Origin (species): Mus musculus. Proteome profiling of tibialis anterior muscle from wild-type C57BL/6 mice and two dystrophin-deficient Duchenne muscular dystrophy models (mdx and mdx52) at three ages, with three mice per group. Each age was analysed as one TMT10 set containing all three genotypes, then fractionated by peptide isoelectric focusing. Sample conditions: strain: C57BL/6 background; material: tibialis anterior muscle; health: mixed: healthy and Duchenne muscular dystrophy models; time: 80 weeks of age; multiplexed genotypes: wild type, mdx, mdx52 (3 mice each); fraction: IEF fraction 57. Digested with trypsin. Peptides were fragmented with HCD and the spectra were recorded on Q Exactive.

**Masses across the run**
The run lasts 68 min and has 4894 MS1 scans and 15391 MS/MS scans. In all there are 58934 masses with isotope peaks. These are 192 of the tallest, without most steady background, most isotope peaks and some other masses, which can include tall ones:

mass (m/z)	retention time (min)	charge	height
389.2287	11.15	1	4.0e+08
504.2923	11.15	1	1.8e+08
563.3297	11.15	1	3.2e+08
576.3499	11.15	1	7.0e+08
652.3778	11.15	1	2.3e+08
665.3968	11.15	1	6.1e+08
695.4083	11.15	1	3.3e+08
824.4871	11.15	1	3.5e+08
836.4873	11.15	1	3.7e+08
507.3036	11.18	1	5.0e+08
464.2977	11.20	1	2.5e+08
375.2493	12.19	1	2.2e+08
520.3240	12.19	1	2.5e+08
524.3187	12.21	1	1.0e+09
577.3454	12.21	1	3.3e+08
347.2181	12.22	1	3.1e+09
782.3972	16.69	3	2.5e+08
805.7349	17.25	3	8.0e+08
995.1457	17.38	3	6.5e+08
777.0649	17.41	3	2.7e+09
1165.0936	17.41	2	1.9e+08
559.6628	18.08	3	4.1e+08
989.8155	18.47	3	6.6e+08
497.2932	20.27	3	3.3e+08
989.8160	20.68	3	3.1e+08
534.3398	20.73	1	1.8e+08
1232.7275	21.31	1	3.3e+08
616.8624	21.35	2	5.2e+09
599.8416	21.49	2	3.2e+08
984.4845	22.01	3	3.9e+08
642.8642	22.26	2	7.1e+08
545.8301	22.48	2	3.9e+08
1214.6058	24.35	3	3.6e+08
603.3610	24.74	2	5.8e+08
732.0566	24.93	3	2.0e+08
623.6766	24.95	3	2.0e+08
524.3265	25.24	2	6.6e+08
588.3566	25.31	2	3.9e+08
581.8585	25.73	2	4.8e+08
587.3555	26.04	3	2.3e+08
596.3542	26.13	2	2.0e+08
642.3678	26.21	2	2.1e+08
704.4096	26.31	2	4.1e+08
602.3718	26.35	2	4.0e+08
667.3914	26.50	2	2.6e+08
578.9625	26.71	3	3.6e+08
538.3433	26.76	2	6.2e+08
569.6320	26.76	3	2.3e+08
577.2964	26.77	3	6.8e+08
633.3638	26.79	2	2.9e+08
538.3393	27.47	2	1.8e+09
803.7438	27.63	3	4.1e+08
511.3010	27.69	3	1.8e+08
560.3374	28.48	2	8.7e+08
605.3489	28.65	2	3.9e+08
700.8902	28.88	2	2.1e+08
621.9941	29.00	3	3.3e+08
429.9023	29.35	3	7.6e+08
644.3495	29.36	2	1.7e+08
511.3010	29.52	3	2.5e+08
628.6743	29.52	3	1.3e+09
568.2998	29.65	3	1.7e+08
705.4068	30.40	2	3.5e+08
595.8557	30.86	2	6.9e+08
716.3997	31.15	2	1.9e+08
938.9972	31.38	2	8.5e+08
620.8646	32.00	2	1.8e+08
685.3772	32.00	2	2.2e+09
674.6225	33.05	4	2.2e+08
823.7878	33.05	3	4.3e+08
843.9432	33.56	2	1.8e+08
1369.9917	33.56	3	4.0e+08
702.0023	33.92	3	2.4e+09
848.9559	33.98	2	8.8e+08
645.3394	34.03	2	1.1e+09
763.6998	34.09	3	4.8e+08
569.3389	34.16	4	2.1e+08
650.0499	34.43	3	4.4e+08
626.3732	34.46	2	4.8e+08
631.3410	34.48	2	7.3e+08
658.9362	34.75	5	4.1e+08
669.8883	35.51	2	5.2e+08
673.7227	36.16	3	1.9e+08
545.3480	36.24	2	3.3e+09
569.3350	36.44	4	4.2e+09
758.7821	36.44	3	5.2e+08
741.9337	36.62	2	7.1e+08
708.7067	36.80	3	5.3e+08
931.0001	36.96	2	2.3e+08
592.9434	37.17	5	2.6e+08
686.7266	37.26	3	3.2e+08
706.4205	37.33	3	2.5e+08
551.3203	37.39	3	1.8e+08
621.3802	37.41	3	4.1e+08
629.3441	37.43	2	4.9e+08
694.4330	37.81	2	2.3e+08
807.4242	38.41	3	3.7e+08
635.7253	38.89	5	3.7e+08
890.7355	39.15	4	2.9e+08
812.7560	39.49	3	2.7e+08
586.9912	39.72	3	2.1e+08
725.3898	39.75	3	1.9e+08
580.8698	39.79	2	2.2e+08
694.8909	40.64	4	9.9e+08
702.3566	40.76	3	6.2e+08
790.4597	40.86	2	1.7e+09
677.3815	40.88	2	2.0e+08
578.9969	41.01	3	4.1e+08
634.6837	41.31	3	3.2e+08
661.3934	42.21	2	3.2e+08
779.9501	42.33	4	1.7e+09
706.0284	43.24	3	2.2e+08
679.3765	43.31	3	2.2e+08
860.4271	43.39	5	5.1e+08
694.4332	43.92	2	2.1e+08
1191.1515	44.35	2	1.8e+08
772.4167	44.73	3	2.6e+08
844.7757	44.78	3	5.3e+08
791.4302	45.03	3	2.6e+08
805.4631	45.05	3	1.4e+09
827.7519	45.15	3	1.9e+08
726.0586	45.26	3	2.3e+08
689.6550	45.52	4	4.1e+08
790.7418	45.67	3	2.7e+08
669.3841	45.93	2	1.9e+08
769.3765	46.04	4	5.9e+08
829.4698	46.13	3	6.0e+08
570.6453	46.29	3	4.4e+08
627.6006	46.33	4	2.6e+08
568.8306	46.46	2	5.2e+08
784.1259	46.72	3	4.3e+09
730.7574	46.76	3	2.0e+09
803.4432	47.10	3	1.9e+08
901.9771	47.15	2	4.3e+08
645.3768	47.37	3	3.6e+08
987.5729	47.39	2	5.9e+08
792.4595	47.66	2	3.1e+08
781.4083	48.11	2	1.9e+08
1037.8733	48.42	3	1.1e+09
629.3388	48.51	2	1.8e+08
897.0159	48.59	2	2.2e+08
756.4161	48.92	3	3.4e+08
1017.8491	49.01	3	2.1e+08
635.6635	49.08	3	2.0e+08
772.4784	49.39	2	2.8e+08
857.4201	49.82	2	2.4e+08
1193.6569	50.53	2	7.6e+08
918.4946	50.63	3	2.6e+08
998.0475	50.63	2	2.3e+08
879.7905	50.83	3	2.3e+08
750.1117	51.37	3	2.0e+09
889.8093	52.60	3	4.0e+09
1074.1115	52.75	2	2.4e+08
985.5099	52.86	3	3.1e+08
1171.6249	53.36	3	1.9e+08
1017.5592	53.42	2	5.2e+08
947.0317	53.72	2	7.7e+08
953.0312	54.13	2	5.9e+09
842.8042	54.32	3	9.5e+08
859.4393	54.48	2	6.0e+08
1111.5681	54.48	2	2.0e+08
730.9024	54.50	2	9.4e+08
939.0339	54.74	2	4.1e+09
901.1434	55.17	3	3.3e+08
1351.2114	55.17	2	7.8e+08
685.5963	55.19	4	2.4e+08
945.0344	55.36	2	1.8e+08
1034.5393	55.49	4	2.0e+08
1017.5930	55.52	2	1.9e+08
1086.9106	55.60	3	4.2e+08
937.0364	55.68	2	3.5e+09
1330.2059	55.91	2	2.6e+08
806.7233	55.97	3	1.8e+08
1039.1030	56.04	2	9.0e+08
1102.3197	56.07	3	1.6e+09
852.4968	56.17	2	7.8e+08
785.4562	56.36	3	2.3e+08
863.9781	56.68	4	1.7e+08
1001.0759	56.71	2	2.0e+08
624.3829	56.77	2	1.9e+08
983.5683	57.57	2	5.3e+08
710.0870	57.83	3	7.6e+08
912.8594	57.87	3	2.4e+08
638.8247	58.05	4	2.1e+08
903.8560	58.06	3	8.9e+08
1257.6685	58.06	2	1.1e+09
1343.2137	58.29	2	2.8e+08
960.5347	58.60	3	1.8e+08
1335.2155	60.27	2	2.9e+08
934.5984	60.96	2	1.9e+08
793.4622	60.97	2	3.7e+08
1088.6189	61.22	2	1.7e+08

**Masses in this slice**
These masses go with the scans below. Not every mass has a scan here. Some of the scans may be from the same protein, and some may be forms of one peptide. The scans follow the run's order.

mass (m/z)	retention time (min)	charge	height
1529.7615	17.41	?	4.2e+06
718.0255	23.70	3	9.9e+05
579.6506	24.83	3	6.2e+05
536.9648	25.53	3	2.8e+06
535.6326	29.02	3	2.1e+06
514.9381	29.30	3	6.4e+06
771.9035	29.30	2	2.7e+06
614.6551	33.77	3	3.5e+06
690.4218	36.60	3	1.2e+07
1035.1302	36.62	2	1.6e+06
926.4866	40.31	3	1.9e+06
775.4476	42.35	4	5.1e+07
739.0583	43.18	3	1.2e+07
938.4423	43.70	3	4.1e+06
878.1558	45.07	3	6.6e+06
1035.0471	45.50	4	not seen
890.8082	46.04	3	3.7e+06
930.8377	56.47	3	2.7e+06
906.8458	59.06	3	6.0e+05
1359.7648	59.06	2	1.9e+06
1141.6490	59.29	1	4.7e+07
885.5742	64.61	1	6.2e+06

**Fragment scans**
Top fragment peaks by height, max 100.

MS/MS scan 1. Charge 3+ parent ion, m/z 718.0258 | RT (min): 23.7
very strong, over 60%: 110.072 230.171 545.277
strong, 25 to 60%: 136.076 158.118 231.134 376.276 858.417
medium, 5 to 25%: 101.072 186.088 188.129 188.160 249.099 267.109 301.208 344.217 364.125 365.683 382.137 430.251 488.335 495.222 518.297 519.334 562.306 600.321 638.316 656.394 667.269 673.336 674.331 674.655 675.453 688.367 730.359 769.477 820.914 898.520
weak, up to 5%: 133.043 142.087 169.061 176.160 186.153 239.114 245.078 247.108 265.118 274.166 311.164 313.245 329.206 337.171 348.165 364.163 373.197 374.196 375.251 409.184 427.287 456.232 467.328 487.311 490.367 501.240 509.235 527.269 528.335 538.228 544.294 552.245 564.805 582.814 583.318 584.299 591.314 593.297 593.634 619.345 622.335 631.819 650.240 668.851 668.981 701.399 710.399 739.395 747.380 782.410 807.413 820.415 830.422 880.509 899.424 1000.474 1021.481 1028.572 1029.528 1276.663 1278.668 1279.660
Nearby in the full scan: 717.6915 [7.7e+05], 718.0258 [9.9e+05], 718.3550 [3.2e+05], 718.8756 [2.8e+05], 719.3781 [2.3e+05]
Ions assigned:
- 101.07: imm. Q
- 110.07: imm. H
- 133.04: imm. C(cam)
- 136.08: imm. Y
- 230.17: tag ion
- 301.21: b1
- 364.13: HED-H2O internal
- 382.14: HED internal
- 430.25: b2
- 495.22: y4-H2O
- 527.27: b3-H2O
- 545.28: b3
- 619.35: TC(+57.02)K(+229.16) internal
- 673.34: b4
- 730.36: b5
- 739.40: K(+229.16)HED internal
- 782.41: YTC(+57.02)K(+229.16) internal
- 820.42: b10^2
- 830.42: a6
- 858.42: b6
- 1021.48: b7
Proposed sequence: (+229.16)-AEDQGQYTC(+57.02)K(+229.16)HEDL (90%)

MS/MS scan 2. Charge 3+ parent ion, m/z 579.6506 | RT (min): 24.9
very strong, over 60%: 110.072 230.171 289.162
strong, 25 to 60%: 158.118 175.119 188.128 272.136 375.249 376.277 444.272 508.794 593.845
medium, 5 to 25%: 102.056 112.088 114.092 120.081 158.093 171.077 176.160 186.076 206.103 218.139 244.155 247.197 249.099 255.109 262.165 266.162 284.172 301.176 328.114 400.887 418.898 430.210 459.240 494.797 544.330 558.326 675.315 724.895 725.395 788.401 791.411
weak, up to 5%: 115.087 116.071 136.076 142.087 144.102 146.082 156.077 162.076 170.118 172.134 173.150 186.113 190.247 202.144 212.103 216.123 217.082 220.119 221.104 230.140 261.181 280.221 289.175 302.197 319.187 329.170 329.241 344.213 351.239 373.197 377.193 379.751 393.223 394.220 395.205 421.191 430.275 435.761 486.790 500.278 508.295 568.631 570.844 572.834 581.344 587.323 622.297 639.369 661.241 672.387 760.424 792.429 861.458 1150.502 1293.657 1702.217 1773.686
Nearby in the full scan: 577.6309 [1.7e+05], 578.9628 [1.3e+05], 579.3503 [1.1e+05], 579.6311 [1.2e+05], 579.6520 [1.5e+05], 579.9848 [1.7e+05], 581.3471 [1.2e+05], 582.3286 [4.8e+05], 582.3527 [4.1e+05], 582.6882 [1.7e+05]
Ions assigned:
- 102.06: imm. E
- 112.09: imm. R-NH3
- 120.08: imm. F
- 158.09: y1-NH3
- 175.12: y1
- 230.17: tag ion
- 272.14: y2-NH3
- 289.16: y2
- 351.24: b2^2
- 379.75: b3^2
- 435.76: b4-NH3^2
- 444.27: b4^2
- 500.28: b5-NH3^2
- 508.79: b5^2
- 558.33: b6^2
- 593.85: b7^2
- 622.30: y5
- 724.90: b9^2
- 725.40: b9^2+i
- 1150.50: y10
Proposed sequence: (+229.16)-K(+229.16)NGEEVAFDNR (99%)

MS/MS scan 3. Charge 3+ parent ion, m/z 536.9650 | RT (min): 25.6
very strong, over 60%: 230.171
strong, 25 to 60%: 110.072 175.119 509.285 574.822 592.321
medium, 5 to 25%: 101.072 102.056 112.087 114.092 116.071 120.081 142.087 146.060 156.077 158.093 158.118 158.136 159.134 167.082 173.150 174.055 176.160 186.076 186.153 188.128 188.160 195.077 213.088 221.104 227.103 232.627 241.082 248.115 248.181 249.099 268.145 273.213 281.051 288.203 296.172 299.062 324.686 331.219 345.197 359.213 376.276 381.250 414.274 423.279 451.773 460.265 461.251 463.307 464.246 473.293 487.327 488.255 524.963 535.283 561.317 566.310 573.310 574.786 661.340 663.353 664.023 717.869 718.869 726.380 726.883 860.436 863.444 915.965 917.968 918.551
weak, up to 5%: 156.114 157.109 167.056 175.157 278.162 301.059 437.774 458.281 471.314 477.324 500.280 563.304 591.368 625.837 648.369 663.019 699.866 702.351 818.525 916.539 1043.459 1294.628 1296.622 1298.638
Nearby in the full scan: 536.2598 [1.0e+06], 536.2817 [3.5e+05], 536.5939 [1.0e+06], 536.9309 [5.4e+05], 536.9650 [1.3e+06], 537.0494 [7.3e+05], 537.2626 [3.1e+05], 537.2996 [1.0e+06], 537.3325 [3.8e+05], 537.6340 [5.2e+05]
Ions assigned:
- 102.06: imm. E
- 112.09: imm. R-NH3
- 157.11: y1-H2O
- 158.09: y1-NH3
- 175.12: y1
- 230.17: tag ion
- 288.20: y2
- 331.22: a1
- 359.21: b1
- 451.77: b4^2
- 460.27: a2
- 461.25: y3-NH3
- 488.26: b2
- 500.28: b5-H2O^2
- 509.29: b5^2
- 561.32: y7^2
- 566.31: b6^2
- 592.32: y4
- 625.84: y8^2
- 661.34: b7^2
Proposed sequence: (+229.16)-EEGK(+229.16)DNW(+3.99)IR (90%)

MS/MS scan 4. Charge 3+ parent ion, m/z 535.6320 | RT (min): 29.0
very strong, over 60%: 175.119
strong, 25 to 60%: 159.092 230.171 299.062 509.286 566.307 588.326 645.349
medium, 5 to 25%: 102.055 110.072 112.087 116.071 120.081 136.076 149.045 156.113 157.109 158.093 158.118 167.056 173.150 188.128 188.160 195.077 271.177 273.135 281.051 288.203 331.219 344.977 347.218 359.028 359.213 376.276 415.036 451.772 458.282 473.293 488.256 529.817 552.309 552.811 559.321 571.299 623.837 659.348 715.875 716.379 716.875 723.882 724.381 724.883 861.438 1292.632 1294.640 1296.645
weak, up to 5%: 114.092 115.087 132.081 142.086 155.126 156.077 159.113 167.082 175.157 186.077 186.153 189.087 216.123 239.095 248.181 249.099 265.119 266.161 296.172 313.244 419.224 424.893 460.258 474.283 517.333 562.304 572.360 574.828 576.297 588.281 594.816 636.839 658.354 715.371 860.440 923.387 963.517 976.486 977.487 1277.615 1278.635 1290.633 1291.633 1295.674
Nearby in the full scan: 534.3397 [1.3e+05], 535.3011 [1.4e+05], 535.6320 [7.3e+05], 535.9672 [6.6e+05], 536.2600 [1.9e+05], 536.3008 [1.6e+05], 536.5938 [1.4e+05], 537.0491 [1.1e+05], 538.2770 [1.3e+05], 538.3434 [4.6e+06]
Compared with scan 3, this peptide measures about 4.00 Da lighter. Shared peaks include that scan's b1, b2, b4^2, b5^2, b6^2, y1 and y2. Shifted by that mass, divided by the ion's charge: scan 3's b7^2 to 659.35, y4 to 588.33, y7^2 to 559.32, y8^2 to 623.84.
Ions assigned:
- 102.06: imm. E
- 112.09: imm. R-NH3
- 157.11: y1-H2O
- 158.09: y1-NH3
- 159.09: imm. W
- 175.12: y1
- 230.17: tag ion
- 271.18: y2-NH3
- 288.20: y2
- 331.22: a1
- 359.21: b1
- 451.77: b4^2
- 460.26: a2
- 473.29: K(+229.16)D internal
- 474.28: y3
- 488.26: b2
- 509.29: b5^2
- 559.32: y7^2
- 566.31: b6^2
- 571.30: y4-NH3
- 588.33: y4
- 623.84: y8^2
- 659.35: b7^2
Proposed sequence: (+229.16)-EEGK(+229.16)DNWIR (99%)

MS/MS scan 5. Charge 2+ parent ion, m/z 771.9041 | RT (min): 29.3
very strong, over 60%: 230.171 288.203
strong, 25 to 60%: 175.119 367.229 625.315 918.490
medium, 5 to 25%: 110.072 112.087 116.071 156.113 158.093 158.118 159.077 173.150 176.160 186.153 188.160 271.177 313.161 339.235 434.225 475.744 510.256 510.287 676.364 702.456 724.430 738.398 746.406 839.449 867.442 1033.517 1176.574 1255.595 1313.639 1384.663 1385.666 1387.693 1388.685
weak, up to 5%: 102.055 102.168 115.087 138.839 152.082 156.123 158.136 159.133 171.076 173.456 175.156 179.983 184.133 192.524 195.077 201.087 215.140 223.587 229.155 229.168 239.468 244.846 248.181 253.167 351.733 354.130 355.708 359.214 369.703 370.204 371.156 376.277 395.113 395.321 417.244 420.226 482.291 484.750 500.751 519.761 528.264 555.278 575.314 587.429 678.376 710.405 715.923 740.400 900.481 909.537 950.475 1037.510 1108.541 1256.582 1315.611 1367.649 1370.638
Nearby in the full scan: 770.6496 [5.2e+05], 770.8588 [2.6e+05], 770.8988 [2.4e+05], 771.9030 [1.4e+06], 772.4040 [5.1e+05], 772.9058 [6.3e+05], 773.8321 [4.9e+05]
Ions assigned:
- 102.06: imm. E
- 110.07: imm. H
- 112.09: imm. R-NH3
- 158.09: y1-NH3
- 159.08: SA internal
- 175.12: y1
- 201.09: AE internal
- 230.17: tag ion
- 271.18: y2-NH3
- 288.20: y2
- 339.24: a1
- 367.23: b1
- 417.24: y3
- 434.23: b5^2
- 475.74: b6-H2O^2
- 482.29: a2
- 484.75: b6^2
- 510.29: b2
- 528.26: b7^2
- 575.31: y5
- 625.32: b3
- 676.36: y6
- 710.41: a4
- 738.40: b4
- 839.45: a5
- 867.44: b5
- 900.48: y8-H2O
- 918.49: y8
- 950.48: b6-H2O
- 1033.52: y9
- 1037.51: b7-H2O
- 1108.54: b8-H2O
- 1176.57: y10
- 1255.60: b9
Proposed sequence: (+229.16)-HE(+14.02)DLETSAELR (90%)

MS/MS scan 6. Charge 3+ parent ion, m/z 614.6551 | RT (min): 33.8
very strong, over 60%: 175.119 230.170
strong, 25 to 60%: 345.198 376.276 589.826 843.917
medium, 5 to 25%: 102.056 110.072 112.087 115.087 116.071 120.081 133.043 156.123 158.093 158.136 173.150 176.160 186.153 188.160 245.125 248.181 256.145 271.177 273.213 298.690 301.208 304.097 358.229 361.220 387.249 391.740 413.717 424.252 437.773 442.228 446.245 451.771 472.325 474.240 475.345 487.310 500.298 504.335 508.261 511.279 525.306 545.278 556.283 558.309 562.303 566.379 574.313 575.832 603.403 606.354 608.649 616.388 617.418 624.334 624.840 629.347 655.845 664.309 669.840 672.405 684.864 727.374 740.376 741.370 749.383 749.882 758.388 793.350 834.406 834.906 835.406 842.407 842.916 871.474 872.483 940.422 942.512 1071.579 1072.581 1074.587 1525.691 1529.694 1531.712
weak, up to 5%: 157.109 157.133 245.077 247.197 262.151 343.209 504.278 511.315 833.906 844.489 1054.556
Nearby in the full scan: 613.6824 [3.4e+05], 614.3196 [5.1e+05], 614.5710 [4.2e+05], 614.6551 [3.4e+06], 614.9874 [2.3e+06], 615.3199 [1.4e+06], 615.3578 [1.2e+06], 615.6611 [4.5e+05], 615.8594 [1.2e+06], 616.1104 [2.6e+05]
Ions assigned:
- 102.06: imm. E
- 112.09: imm. R-NH3
- 120.08: imm. F
- 133.04: imm. C(cam)
- 157.11: y1-H2O
- 158.09: y1-NH3
- 175.12: y1
- 230.17: tag ion
- 245.13: y2-NH3
- 262.15: y2
- 343.21: y3-H2O
- 345.20: b1
- 361.22: y3
- 446.25: a2
- 451.77: b4^2
- 474.24: b2
- 504.28: y4
- 525.31: b5^2
- 545.28: b3
- 589.83: b6^2
- 608.65: precursor-H2O^3
- 664.31: y5
- 669.84: b7^2
- 684.86: y9^2
- 740.38: y10-H2O^2
- 741.37: b8^2
- 749.38: y10^2
- 749.88: y10^2+i
- 793.35: y6
- 940.42: y7
Proposed sequence: (+229.16)-DEAK(+229.16)FEC(+57.02)E(+14.02)VSR (90%)

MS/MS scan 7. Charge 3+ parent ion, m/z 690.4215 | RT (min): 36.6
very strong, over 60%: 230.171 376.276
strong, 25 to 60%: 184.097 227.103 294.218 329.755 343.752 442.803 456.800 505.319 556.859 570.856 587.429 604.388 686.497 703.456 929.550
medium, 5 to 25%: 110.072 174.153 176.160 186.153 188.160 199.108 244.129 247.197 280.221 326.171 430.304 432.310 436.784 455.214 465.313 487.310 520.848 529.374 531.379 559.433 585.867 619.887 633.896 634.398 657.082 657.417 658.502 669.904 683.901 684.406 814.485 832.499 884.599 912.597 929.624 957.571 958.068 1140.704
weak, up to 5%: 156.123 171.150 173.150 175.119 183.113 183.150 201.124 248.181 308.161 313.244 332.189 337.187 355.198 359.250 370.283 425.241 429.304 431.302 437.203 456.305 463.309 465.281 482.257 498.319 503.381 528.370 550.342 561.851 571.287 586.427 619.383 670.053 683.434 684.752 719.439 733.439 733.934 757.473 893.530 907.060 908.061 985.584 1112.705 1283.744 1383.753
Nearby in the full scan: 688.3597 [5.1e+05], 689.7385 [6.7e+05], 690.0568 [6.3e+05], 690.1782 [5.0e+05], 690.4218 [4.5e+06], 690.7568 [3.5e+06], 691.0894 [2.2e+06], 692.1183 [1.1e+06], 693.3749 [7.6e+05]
Ions assigned:
- 199.11: PE-CO internal
- 227.10: PE internal
- 230.17: tag ion
- 294.22: b1^2
- 326.17: K(+100.02)P internal
- 343.75: b2^2
- 359.25: y1-NH3
- 376.28: y1
- 425.24: PEVV internal
- 437.20: PEK(+100.02)-H2O internal
- 455.21: PEK(+100.02) internal
- 456.80: b4^2
- 465.28: y6^2
- 487.31: y2-H2O
- 505.32: y2
- 559.43: a1
- 561.85: b5-H2O^2
- 570.86: b5^2
- 587.43: b1
- 604.39: y3
- 619.38: b6^2
- 619.89: b6^2+i
- 658.50: a2
- 683.90: b7^2
- 684.41: b7^2+i
- 684.75: precursor-NH3^3
- 686.50: b2
- 703.46: y4
- 733.44: b8^2
- 733.93: b8^2+i
- 814.49: y5-H2O
- 832.50: y5
- 884.60: a4
- 912.60: b4
- 929.55: y6
- 1112.71: a5
- 1140.70: b5
- 1383.75: y9
Proposed sequence: (+229.16)-K(+229.16)VPEK(+100.02)PEVVEK(+229.16) (90%)

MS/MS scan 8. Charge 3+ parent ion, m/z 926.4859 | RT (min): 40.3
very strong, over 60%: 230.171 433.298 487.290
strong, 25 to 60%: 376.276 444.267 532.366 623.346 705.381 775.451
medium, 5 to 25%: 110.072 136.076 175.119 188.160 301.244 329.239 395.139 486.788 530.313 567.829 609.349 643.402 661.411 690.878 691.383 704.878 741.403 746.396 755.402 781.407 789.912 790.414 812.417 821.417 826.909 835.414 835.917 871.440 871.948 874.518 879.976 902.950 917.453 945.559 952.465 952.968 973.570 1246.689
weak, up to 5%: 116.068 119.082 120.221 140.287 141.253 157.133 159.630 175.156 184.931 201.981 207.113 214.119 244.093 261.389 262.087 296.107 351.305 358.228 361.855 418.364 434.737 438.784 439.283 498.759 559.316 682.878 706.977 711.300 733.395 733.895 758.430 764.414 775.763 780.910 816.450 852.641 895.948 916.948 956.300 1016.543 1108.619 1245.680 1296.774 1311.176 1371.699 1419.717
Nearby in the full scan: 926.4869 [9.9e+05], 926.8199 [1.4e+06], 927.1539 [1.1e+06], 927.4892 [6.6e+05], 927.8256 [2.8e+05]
Ions assigned:
- 136.08: imm. Y
- 214.12: VN internal
- 230.17: tag ion
- 244.09: NE internal
- 262.09: TC(+57.02) internal
- 301.24: a1
- 329.24: b1
- 376.28: y1
- 395.14: C(+57.02)YA internal
- 433.30: y2
- 444.27: b2
- 487.29: b5^2
- 530.31: DK(+229.16)G internal
- 532.37: y3
- 559.32: b7^2
- 623.35: b8^2
- 643.40: y4-H2O
- 661.41: y4
- 704.88: b9^2
- 705.38: b9^2+i
- 746.40: b10-H2O^2
- 755.40: b10^2
- 758.43: y5-NH3
- 775.45: y5
- 826.91: b11-NH3^2
- 835.41: b11^2
- 835.92: b11^2+i
- 874.52: y6
- 916.95: b12^2
- 945.56: y7
- 952.47: b13^2
- 952.97: b13^2+i
- 973.57: b5
- 1108.62: y8
- 1245.68: b8
- 1246.69: b8+i
Proposed sequence: (+229.16)-VDK(+229.16)GDSGQYTC(+57.02)YAVNEVGK(+229.16) (99%)

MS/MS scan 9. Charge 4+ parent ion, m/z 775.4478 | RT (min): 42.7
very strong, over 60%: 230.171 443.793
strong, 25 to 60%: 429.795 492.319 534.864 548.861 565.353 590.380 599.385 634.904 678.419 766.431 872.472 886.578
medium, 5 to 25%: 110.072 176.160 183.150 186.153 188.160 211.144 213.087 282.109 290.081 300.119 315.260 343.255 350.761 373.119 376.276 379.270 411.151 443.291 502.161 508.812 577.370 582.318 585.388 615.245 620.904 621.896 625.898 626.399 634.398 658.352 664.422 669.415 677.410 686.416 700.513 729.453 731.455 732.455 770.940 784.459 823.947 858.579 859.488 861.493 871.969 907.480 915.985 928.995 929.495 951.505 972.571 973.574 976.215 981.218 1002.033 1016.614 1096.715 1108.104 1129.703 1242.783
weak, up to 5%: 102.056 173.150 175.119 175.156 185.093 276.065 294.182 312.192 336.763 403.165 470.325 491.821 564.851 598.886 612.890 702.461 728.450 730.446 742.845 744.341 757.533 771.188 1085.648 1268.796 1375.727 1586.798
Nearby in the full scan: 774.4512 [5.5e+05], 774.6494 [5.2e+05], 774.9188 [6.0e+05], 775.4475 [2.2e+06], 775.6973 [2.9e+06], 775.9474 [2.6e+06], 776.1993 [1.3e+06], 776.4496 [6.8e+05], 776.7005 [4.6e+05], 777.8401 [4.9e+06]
Ions assigned:
- 102.06: imm. E
- 183.15: PL-CO internal
- 185.09: SP internal
- 211.14: PL internal
- 213.09: PD internal
- 230.17: tag ion
- 276.07: DC(+57.02) internal
- 282.11: SPD-H2O internal
- 290.08: C(+57.02)E internal
- 294.18: PLT-H2O internal
- 300.12: SPD internal
- 312.19: PLT internal
- 315.26: a1
- 343.26: b1
- 350.76: b2^2
- 373.12: PDC(+57.02) internal
- 376.28: y1
- 379.27: b3^2
- 403.17: C(+57.02)EI internal
- 443.79: b4^2
- 492.32: b5^2
- 502.16: PDC(+57.02)E internal
- 508.81: y5^2
- 548.86: b6^2
- 565.35: y6^2
- 590.38: b7-H2O^2
- 599.39: b7^2
- 612.89: y7-H2O^2
- 615.25: PDC(+57.02)EI internal
- 621.90: y7^2
- 625.90: b8-H2O^2
- 626.40: b8-H2O^2+i
- 634.90: b8^2
- 669.42: b9-H2O^2
- 677.41: y8-H2O^2
- 678.42: b9^2
- 686.42: y8^2
- 700.51: b2
- 757.53: b3
- 766.43: y9^2
- 770.94: precursor-H2O^4
- 771.19: precursor-NH3^4
- 784.46: b11^2
- 823.95: y10^2
- 858.58: a4
- 872.47: y11^2
- 886.58: b4
- 907.48: y12-NH3^2
- 915.99: y12^2
- 929.00: b13^2
- 929.50: b13^2+i
- 951.51: y13^2
- 1002.03: y14^2
- 1016.61: y5
- 1096.72: b6
- 1129.70: y6
- 1242.78: y7
- 1268.80: b8
Proposed sequence: (+229.16)-LK(+229.16)GEPLTASPDC(+57.02)EIIED(-18.01)GK(+229.16)K(+229.16) (75%); alternatively (+229.16)-LK(+229.16)GEPLTASPDC(+57.02)EIIE(-18.01)DGK(+229.16)K(+229.16) (15%)

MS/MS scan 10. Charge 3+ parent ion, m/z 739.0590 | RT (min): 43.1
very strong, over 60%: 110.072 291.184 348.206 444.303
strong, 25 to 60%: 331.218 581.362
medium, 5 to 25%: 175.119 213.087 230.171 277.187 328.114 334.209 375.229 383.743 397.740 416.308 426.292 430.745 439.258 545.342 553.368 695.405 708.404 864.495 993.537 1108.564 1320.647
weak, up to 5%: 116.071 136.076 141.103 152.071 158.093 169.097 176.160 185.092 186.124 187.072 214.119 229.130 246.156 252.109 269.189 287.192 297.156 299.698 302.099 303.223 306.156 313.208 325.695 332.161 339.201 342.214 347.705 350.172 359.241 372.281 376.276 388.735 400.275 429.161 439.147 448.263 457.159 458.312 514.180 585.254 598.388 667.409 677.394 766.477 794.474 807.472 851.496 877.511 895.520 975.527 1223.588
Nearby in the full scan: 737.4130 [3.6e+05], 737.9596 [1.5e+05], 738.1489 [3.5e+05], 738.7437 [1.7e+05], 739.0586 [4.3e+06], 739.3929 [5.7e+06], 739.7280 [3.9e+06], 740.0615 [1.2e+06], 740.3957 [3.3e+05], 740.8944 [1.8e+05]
Ions assigned:
- 110.07: imm. H
- 136.08: imm. Y
- 158.09: y1-NH3
- 175.12: y1
- 185.09: PD-CO internal
- 186.12: NV-CO internal
- 187.07: EG internal
- 213.09: PD internal
- 214.12: NV internal
- 229.13: y2-NH3
- 230.17: tag ion
- 246.16: y2
- 252.11: HN internal
- 291.18: b3^2
- 302.10: DEG internal
- 303.22: a1
- 328.11: PDD internal
- 331.22: b1
- 332.16: VYS-H2O internal
- 339.20: b4-H2O^2
- 342.21: y3-NH3
- 348.21: b4^2
- 350.17: VYS internal
- 359.24: y3
- 388.74: b5-H2O^2
- 397.74: b5^2
- 416.31: a2
- 426.29: b2-H2O
- 429.16: TPDD internal
- 439.26: b6-H2O^2
- 444.30: b2
- 448.26: b6^2
- 457.16: PDDE internal
- 458.31: y4
- 514.18: PDDEG internal
- 545.34: y5
- 553.37: a3
- 581.36: b3
- 667.41: a4
- 677.39: b4-H2O
- 695.41: b4
- 708.40: y6
- 766.48: a5
- 794.47: b5
- 807.47: y7
- 864.50: y8
- 877.51: b6-H2O
- 895.52: b6
- 993.54: y9
- 1108.56: y10
- 1223.59: y11
- 1320.65: y12
Proposed sequence: (+229.16)-TIHNVTPDDEGVYSVIAR (99%)

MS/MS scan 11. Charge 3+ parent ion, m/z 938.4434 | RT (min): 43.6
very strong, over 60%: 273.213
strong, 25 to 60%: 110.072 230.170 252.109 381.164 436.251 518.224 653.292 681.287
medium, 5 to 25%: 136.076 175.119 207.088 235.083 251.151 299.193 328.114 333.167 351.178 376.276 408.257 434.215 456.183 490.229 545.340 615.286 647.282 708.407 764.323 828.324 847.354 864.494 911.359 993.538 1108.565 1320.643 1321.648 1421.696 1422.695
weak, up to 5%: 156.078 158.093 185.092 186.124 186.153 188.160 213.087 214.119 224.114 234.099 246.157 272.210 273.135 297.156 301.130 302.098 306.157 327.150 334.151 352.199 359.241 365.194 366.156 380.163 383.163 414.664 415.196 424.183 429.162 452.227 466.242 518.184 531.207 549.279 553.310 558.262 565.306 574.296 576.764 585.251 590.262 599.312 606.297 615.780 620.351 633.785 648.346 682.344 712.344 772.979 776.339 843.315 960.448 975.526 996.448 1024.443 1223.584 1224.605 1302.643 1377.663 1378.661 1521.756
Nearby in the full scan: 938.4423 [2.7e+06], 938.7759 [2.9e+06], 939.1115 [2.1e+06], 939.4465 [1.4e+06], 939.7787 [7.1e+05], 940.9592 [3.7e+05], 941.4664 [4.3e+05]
Against scan 10, the neutral mass is about 598.15 Da heavier. Recurring here: that scan's y3, y5, y6, y8, y9, y10, y11 and y12. Moved by the same mass, divided by the ion's charge: scan 10's b3^2 to 590.26 (b7^2 here), b4^2 to 647.28 (b8^2 here).
Ions assigned:
- 110.07: imm. H
- 136.08: imm. Y
- 158.09: y1-NH3
- 175.12: y1
- 185.09: PD-CO internal
- 186.12: NV-CO internal
- 213.09: PD internal
- 214.12: NV internal
- 224.11: HN-CO internal
- 230.17: tag ion
- 246.16: y2
- 251.15: IH internal
- 252.11: HN internal
- 273.14: HY-CO internal
- 301.13: HY internal
- 302.10: DEG internal
- 328.11: PDD internal
- 351.18: HNV internal
- 352.20: TIH internal
- 359.24: y3
- 365.19: IHN internal
- 381.16: b1
- 414.66: b4^2
- 429.16: TPDD internal
- 452.23: HNVT internal
- 456.18: b5-H2O^2
- 466.24: TIHN internal
- 490.23: a2
- 518.22: b2
- 545.34: y5
- 590.26: b7^2
- 647.28: b8^2
- 653.29: a3
- 681.29: b3
- 708.41: y6
- 764.32: b4-CH4SO
- 828.32: b4
- 864.49: y8
- 911.36: b5-H2O
- 975.53: y9-H2O
- 993.54: y9
- 1024.44: b6-H2O
- 1108.57: y10
- 1223.58: y11
- 1302.64: y12-H2O
- 1320.64: y12
- 1321.65: y12+i
- 1421.70: y13
- 1422.70: y13+i
Proposed sequence: (+229.16)-C(+47.98)HYM(+15.99)TIHNVTPDDEGVYSVIAR (90%)

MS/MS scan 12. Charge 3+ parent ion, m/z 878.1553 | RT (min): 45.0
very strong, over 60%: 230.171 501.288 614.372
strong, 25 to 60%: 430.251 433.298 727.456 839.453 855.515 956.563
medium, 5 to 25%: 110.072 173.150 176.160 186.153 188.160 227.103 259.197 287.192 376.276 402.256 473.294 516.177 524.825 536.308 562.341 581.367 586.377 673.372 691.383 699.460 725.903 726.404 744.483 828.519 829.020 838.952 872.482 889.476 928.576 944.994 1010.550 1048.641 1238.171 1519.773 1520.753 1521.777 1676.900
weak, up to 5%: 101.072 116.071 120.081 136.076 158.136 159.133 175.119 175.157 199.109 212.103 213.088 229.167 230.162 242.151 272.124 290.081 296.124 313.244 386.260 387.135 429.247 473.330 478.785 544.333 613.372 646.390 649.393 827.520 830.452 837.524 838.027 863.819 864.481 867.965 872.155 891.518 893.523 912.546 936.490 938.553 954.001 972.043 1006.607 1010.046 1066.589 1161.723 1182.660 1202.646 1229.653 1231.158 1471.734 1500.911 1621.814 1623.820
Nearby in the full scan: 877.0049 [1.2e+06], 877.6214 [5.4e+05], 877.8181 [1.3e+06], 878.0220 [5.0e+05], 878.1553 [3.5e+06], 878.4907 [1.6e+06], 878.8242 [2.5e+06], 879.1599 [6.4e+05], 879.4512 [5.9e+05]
Ions assigned:
- 101.07: imm. Q
- 199.11: TP internal
- 227.10: PE internal
- 230.17: tag ion
- 242.15: LQ internal
- 259.20: a1
- 287.19: b1
- 290.08: EC(+57.02) internal
- 376.28: y1
- 387.14: PEC(+57.02) internal
- 402.26: a2
- 430.25: b2
- 433.30: y2
- 473.29: a3
- 501.29: b3
- 516.18: PEC(+57.02)E internal
- 524.83: y5^2
- 544.33: y3-H2O
- 562.34: y3
- 581.37: y6^2
- 586.38: a4
- 614.37: b4
- 673.37: y4-H2O
- 691.38: y4
- 699.46: a5
- 725.90: y8^2
- 726.40: y8^2+i
- 727.46: b5
- 827.52: a6
- 838.95: y10^2
- 839.45: y10^2+i
- 855.52: b6
- 872.16: precursor-H2O^3
- 872.48: precursor-NH3^3
- 889.48: y11^2
- 938.55: b7-H2O
- 944.99: y12-NH3^2
- 956.56: b7
- 1010.05: y13^2
- 1010.55: y13^2+i
- 1048.64: y5
- 1066.59: y14^2
- 1161.72: y6
- 1182.66: b9
- 1471.73: b11
- 1676.90: y10
Proposed sequence: (+229.16)-GE(+14.02)ALLQTPEC(+57.02)EIK(+229.16)EEGK(+229.16) (90%)

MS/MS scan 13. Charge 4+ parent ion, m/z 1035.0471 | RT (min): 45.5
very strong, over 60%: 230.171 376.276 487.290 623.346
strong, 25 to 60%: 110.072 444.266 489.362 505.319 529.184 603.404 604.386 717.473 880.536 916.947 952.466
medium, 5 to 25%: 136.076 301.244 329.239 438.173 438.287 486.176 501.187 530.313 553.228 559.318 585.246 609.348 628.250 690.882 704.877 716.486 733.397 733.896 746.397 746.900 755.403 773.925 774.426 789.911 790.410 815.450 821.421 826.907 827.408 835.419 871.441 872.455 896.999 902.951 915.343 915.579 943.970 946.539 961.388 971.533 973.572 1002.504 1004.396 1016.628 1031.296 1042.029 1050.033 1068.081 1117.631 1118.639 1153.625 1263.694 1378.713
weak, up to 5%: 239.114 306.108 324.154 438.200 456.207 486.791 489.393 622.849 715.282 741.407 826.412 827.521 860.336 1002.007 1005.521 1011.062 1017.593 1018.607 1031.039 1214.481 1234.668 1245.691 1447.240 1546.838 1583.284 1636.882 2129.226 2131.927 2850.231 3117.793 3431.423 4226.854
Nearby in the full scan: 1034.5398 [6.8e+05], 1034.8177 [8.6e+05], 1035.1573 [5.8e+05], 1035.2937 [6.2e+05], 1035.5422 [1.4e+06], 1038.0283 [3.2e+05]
Against scan 8, the neutral mass is about 1359.72 Da heavier. The peaks in common include that scan's b8, b8^2, b9^2, b10^2, b11^2, b12^2, b13^2 and y1.
Ions assigned:
- 136.08: imm. Y
- 230.17: tag ion
- 301.24: a1
- 329.24: b1
- 376.28: y1
- 444.27: b2
- 487.29: b5^2
- 489.36: y2
- 530.31: DK(+229.16)G internal
- 559.32: b7^2
- 603.40: y3
- 623.35: b8^2
- 704.88: b9^2
- 716.49: y4
- 746.40: b10-H2O^2
- 746.90: b10-H2O^2+i
- 755.40: b10^2
- 826.41: b11-H2O^2
- 826.91: b11-NH3^2
- 827.41: b11-NH3^2+i
- 827.52: y5-NH3
- 835.42: b11^2
- 897.00: y12^2
- 915.58: y6
- 916.95: b12^2
- 946.54: y13^2
- 952.47: b13^2
- 973.57: b5
- 1002.01: b14^2
- 1011.06: y14^2
- 1016.63: y7
- 1068.08: y15^2
- 1117.63: b7
- 1234.67: y18^2
- 1245.69: b8
- 1263.69: y9
- 1378.71: y10
Proposed sequence: (+229.16)-VDK(+229.16)GDSGQYTC(+57.02)YAVNEVGK(+229.16)DSC(+57.02)TAQLNIK(+229.16) (99%)

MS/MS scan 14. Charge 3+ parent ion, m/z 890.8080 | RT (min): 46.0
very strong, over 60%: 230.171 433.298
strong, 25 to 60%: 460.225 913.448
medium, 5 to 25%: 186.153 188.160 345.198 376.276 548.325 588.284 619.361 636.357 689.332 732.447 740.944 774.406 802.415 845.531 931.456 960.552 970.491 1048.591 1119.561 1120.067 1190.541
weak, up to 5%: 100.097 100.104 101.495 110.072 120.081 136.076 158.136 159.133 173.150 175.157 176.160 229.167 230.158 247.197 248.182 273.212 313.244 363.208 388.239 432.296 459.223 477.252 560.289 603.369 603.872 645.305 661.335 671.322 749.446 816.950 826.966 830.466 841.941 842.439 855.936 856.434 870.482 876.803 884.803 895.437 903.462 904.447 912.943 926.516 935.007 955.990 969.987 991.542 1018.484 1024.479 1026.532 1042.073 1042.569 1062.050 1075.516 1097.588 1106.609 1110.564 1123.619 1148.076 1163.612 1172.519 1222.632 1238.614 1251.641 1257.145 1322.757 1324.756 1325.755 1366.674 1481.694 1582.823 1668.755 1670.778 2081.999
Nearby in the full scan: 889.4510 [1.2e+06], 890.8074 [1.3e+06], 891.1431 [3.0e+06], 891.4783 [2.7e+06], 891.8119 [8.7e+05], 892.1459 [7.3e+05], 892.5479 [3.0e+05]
Ions assigned:
- 136.08: imm. Y
- 230.17: tag ion
- 345.20: b1
- 376.28: y1
- 433.30: y2
- 460.23: b2
- 548.33: y3
- 560.29: a3
- 588.28: b3
- 619.36: y4
- 636.36: DK(+229.16)Y internal
- 661.34: a4
- 671.32: b4-H2O
- 689.33: b4
- 732.45: y5
- 740.94: y9^2
- 774.41: b10^2
- 802.42: b5
- 826.97: y11^2
- 845.53: y6
- 855.94: b11^2
- 870.48: y12^2
- 884.80: precursor-H2O^3
- 903.46: a6
- 904.45: b12-H2O^2
- 913.45: b12^2
- 931.46: b6
- 935.01: y13^2
- 960.55: y7
- 969.99: b13^2
- 970.49: b13^2+i
- 991.54: y14^2
- 1018.48: b7
- 1026.53: b14^2
- 1042.07: y15^2
- 1042.57: y15^2+i
- 1062.05: b15^2
- 1075.52: b8
- 1097.59: y16-NH3^2
- 1110.56: b16-H2O^2
- 1119.56: b16^2
- 1120.07: b16^2+i
- 1123.62: y8
- 1148.08: b17^2
- 1163.61: y17^2
- 1172.52: b9-H2O
- 1190.54: b9
Proposed sequence: (+229.16)-DDQTLESGDK(+229.16)YDIIADGK(+229.16) (99%)

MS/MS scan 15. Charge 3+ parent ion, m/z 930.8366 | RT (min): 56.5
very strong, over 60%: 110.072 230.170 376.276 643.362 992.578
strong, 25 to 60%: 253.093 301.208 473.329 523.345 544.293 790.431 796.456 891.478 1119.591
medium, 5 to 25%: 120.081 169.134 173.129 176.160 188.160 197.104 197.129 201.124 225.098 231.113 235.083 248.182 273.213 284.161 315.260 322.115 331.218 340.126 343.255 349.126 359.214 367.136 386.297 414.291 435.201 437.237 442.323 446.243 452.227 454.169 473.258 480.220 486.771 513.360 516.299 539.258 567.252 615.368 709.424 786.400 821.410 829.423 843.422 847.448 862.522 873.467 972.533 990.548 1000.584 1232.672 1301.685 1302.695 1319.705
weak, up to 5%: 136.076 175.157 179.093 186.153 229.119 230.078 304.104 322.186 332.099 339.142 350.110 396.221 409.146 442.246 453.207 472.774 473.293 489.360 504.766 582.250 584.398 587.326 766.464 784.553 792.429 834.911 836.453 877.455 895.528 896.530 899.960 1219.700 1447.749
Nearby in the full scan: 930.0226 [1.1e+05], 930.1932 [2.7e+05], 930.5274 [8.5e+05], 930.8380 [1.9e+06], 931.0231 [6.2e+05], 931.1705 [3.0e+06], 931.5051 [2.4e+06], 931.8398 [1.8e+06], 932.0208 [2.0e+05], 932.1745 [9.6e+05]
Ions assigned:
- 110.07: imm. H
- 120.08: imm. F
- 169.13: PV-CO internal
- 173.13: TV-CO internal
- 197.10: SH-CO internal
- 197.13: PV internal
- 201.12: TV internal
- 225.10: SH internal
- 229.12: VE internal
- 230.08: DN internal
- 230.17: tag ion
- 253.09: HD internal
- 284.16: PVS internal
- 322.12: SHD-H2O internal
- 331.22: a1
- 340.13: SHD internal
- 359.21: b1
- 367.14: HDN internal
- 376.28: y1
- 453.21: LSHD internal
- 454.17: SHDN internal
- 473.26: b2
- 480.22: HDNI internal
- 516.30: a3
- 523.35: y2
- 544.29: b3
- 615.37: a4
- 643.36: b4
- 709.42: y3
- 786.40: b12^2
- 790.43: b5
- 796.46: y4
- 834.91: b13-NH3^2
- 836.45: y12^2
- 843.42: b13^2
- 873.47: b6-H2O
- 891.48: b6
- 895.53: y5
- 896.53: y5+i
- 899.96: b14^2
- 972.53: b7-H2O
- 990.55: b7
- 992.58: y6
- 1119.59: b8
- 1219.70: y8
- 1232.67: b9
- 1301.69: b10-H2O
- 1302.70: b10-H2O+i
- 1319.71: b10
Proposed sequence: (+229.16)-ENAVFTVELSHDNIPVSWFK(+229.16) (99%)
Looks chimeric with: (+229.16)-IVAATLSDPELFK(+229.16) (2+, m/z 931.56): b2 442.32, b3 513.36, b4 584.40, y5 862.52, b8 1000.58

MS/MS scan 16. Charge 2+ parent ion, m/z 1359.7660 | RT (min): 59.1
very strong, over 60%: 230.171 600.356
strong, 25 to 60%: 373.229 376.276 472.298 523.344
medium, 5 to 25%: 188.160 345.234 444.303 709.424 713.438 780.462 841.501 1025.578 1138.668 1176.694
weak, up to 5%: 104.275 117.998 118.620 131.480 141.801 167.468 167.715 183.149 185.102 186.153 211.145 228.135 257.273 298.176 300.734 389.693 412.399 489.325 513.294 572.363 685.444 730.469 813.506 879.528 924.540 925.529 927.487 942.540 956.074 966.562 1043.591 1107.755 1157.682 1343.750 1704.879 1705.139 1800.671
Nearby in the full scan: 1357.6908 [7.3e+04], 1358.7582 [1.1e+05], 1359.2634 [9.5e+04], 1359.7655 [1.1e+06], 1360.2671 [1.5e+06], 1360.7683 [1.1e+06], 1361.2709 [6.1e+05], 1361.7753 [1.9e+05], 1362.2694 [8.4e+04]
Ions assigned:
- 183.15: PI-CO internal
- 211.15: PI internal
- 228.14: VQ internal
- 230.17: tag ion
- 298.18: PIS internal
- 345.23: a1
- 373.23: b1
- 376.28: y1
- 444.30: a2
- 472.30: b2
- 523.34: y2
- 572.36: a3
- 600.36: b3
- 685.44: a4
- 709.42: y3
- 713.44: b4
- 780.46: y4
- 813.51: a5
- 841.50: b5
- 879.53: y5
- 924.54: b6-H2O
- 925.53: b6-NH3
- 942.54: b6
- 966.56: y6
- 1025.58: b7-H2O
- 1043.59: b7
- 1138.67: b8-H2O
- 1176.69: y8
Proposed sequence: (+229.16)-E(+14.02)VQLQTTIEGAEPISVAWFK(+229.16) (90%)

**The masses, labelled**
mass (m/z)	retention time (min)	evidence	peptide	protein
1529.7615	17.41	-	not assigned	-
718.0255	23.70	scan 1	(+229.16)-AEDQGQYTC(+57.02)K(+229.16)HEDL	Ttn
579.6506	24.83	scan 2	(+229.16)-K(+229.16)NGEEVAFDNR	Ttn
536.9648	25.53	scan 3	(+229.16)-EEGK(+229.16)DNW(+3.99)IR	Ttn
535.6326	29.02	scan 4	(+229.16)-EEGK(+229.16)DNWIR	Ttn
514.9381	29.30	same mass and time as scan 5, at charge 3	(+229.16)-HE(+14.02)DLETSAELR	Ttn
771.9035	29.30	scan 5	(+229.16)-HE(+14.02)DLETSAELR	Ttn
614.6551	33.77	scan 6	(+229.16)-DEAK(+229.16)FEC(+57.02)E(+14.02)VSR	Ttn
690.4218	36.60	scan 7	(+229.16)-K(+229.16)VPEK(+100.02)PEVVEK(+229.16)	Ttn
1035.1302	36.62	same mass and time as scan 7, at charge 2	(+229.16)-K(+229.16)VPEK(+100.02)PEVVEK(+229.16)	Ttn
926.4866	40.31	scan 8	(+229.16)-VDK(+229.16)GDSGQYTC(+57.02)YAVNEVGK(+229.16)	Ttn
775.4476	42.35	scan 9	(+229.16)-LK(+229.16)GEPLTASPDC(+57.02)EIIED(-18.01)GK(+229.16)K(+229.16) (site uncertain)	Ttn
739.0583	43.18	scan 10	(+229.16)-TIHNVTPDDEGVYSVIAR	Ttn
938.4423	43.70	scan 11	(+229.16)-C(+47.98)HYM(+15.99)TIHNVTPDDEGVYSVIAR	Ttn
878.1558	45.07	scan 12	(+229.16)-GE(+14.02)ALLQTPEC(+57.02)EIK(+229.16)EEGK(+229.16)	Ttn
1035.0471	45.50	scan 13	(+229.16)-VDK(+229.16)GDSGQYTC(+57.02)YAVNEVGK(+229.16)DSC(+57.02)TAQLNIK(+229.16)	Ttn
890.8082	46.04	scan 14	(+229.16)-DDQTLESGDK(+229.16)YDIIADGK(+229.16)	Ttn
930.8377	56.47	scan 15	(+229.16)-ENAVFTVELSHDNIPVSWFK(+229.16)	Ttn
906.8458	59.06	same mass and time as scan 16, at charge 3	(+229.16)-E(+14.02)VQLQTTIEGAEPISVAWFK(+229.16)	Ttn
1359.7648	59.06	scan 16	(+229.16)-E(+14.02)VQLQTTIEGAEPISVAWFK(+229.16)	Ttn
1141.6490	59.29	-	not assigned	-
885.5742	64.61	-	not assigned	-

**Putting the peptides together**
- Scans 1, 2, 3, 4, 5, 6, 7, 8, 9, 10, 11, 12, 13, 14, 15 and 16: 15 peptides of Titin (Ttn, A2ASS6). These scans cover residues 8396-8415, 9103-9131, 9696-9716, 9775-9796, 12698-12708, 13574-13593, 13644-13654, 13733-13752, 13932-13948, 14376-14393, 14557-14567 and 15121-15129 of its 35213 residues.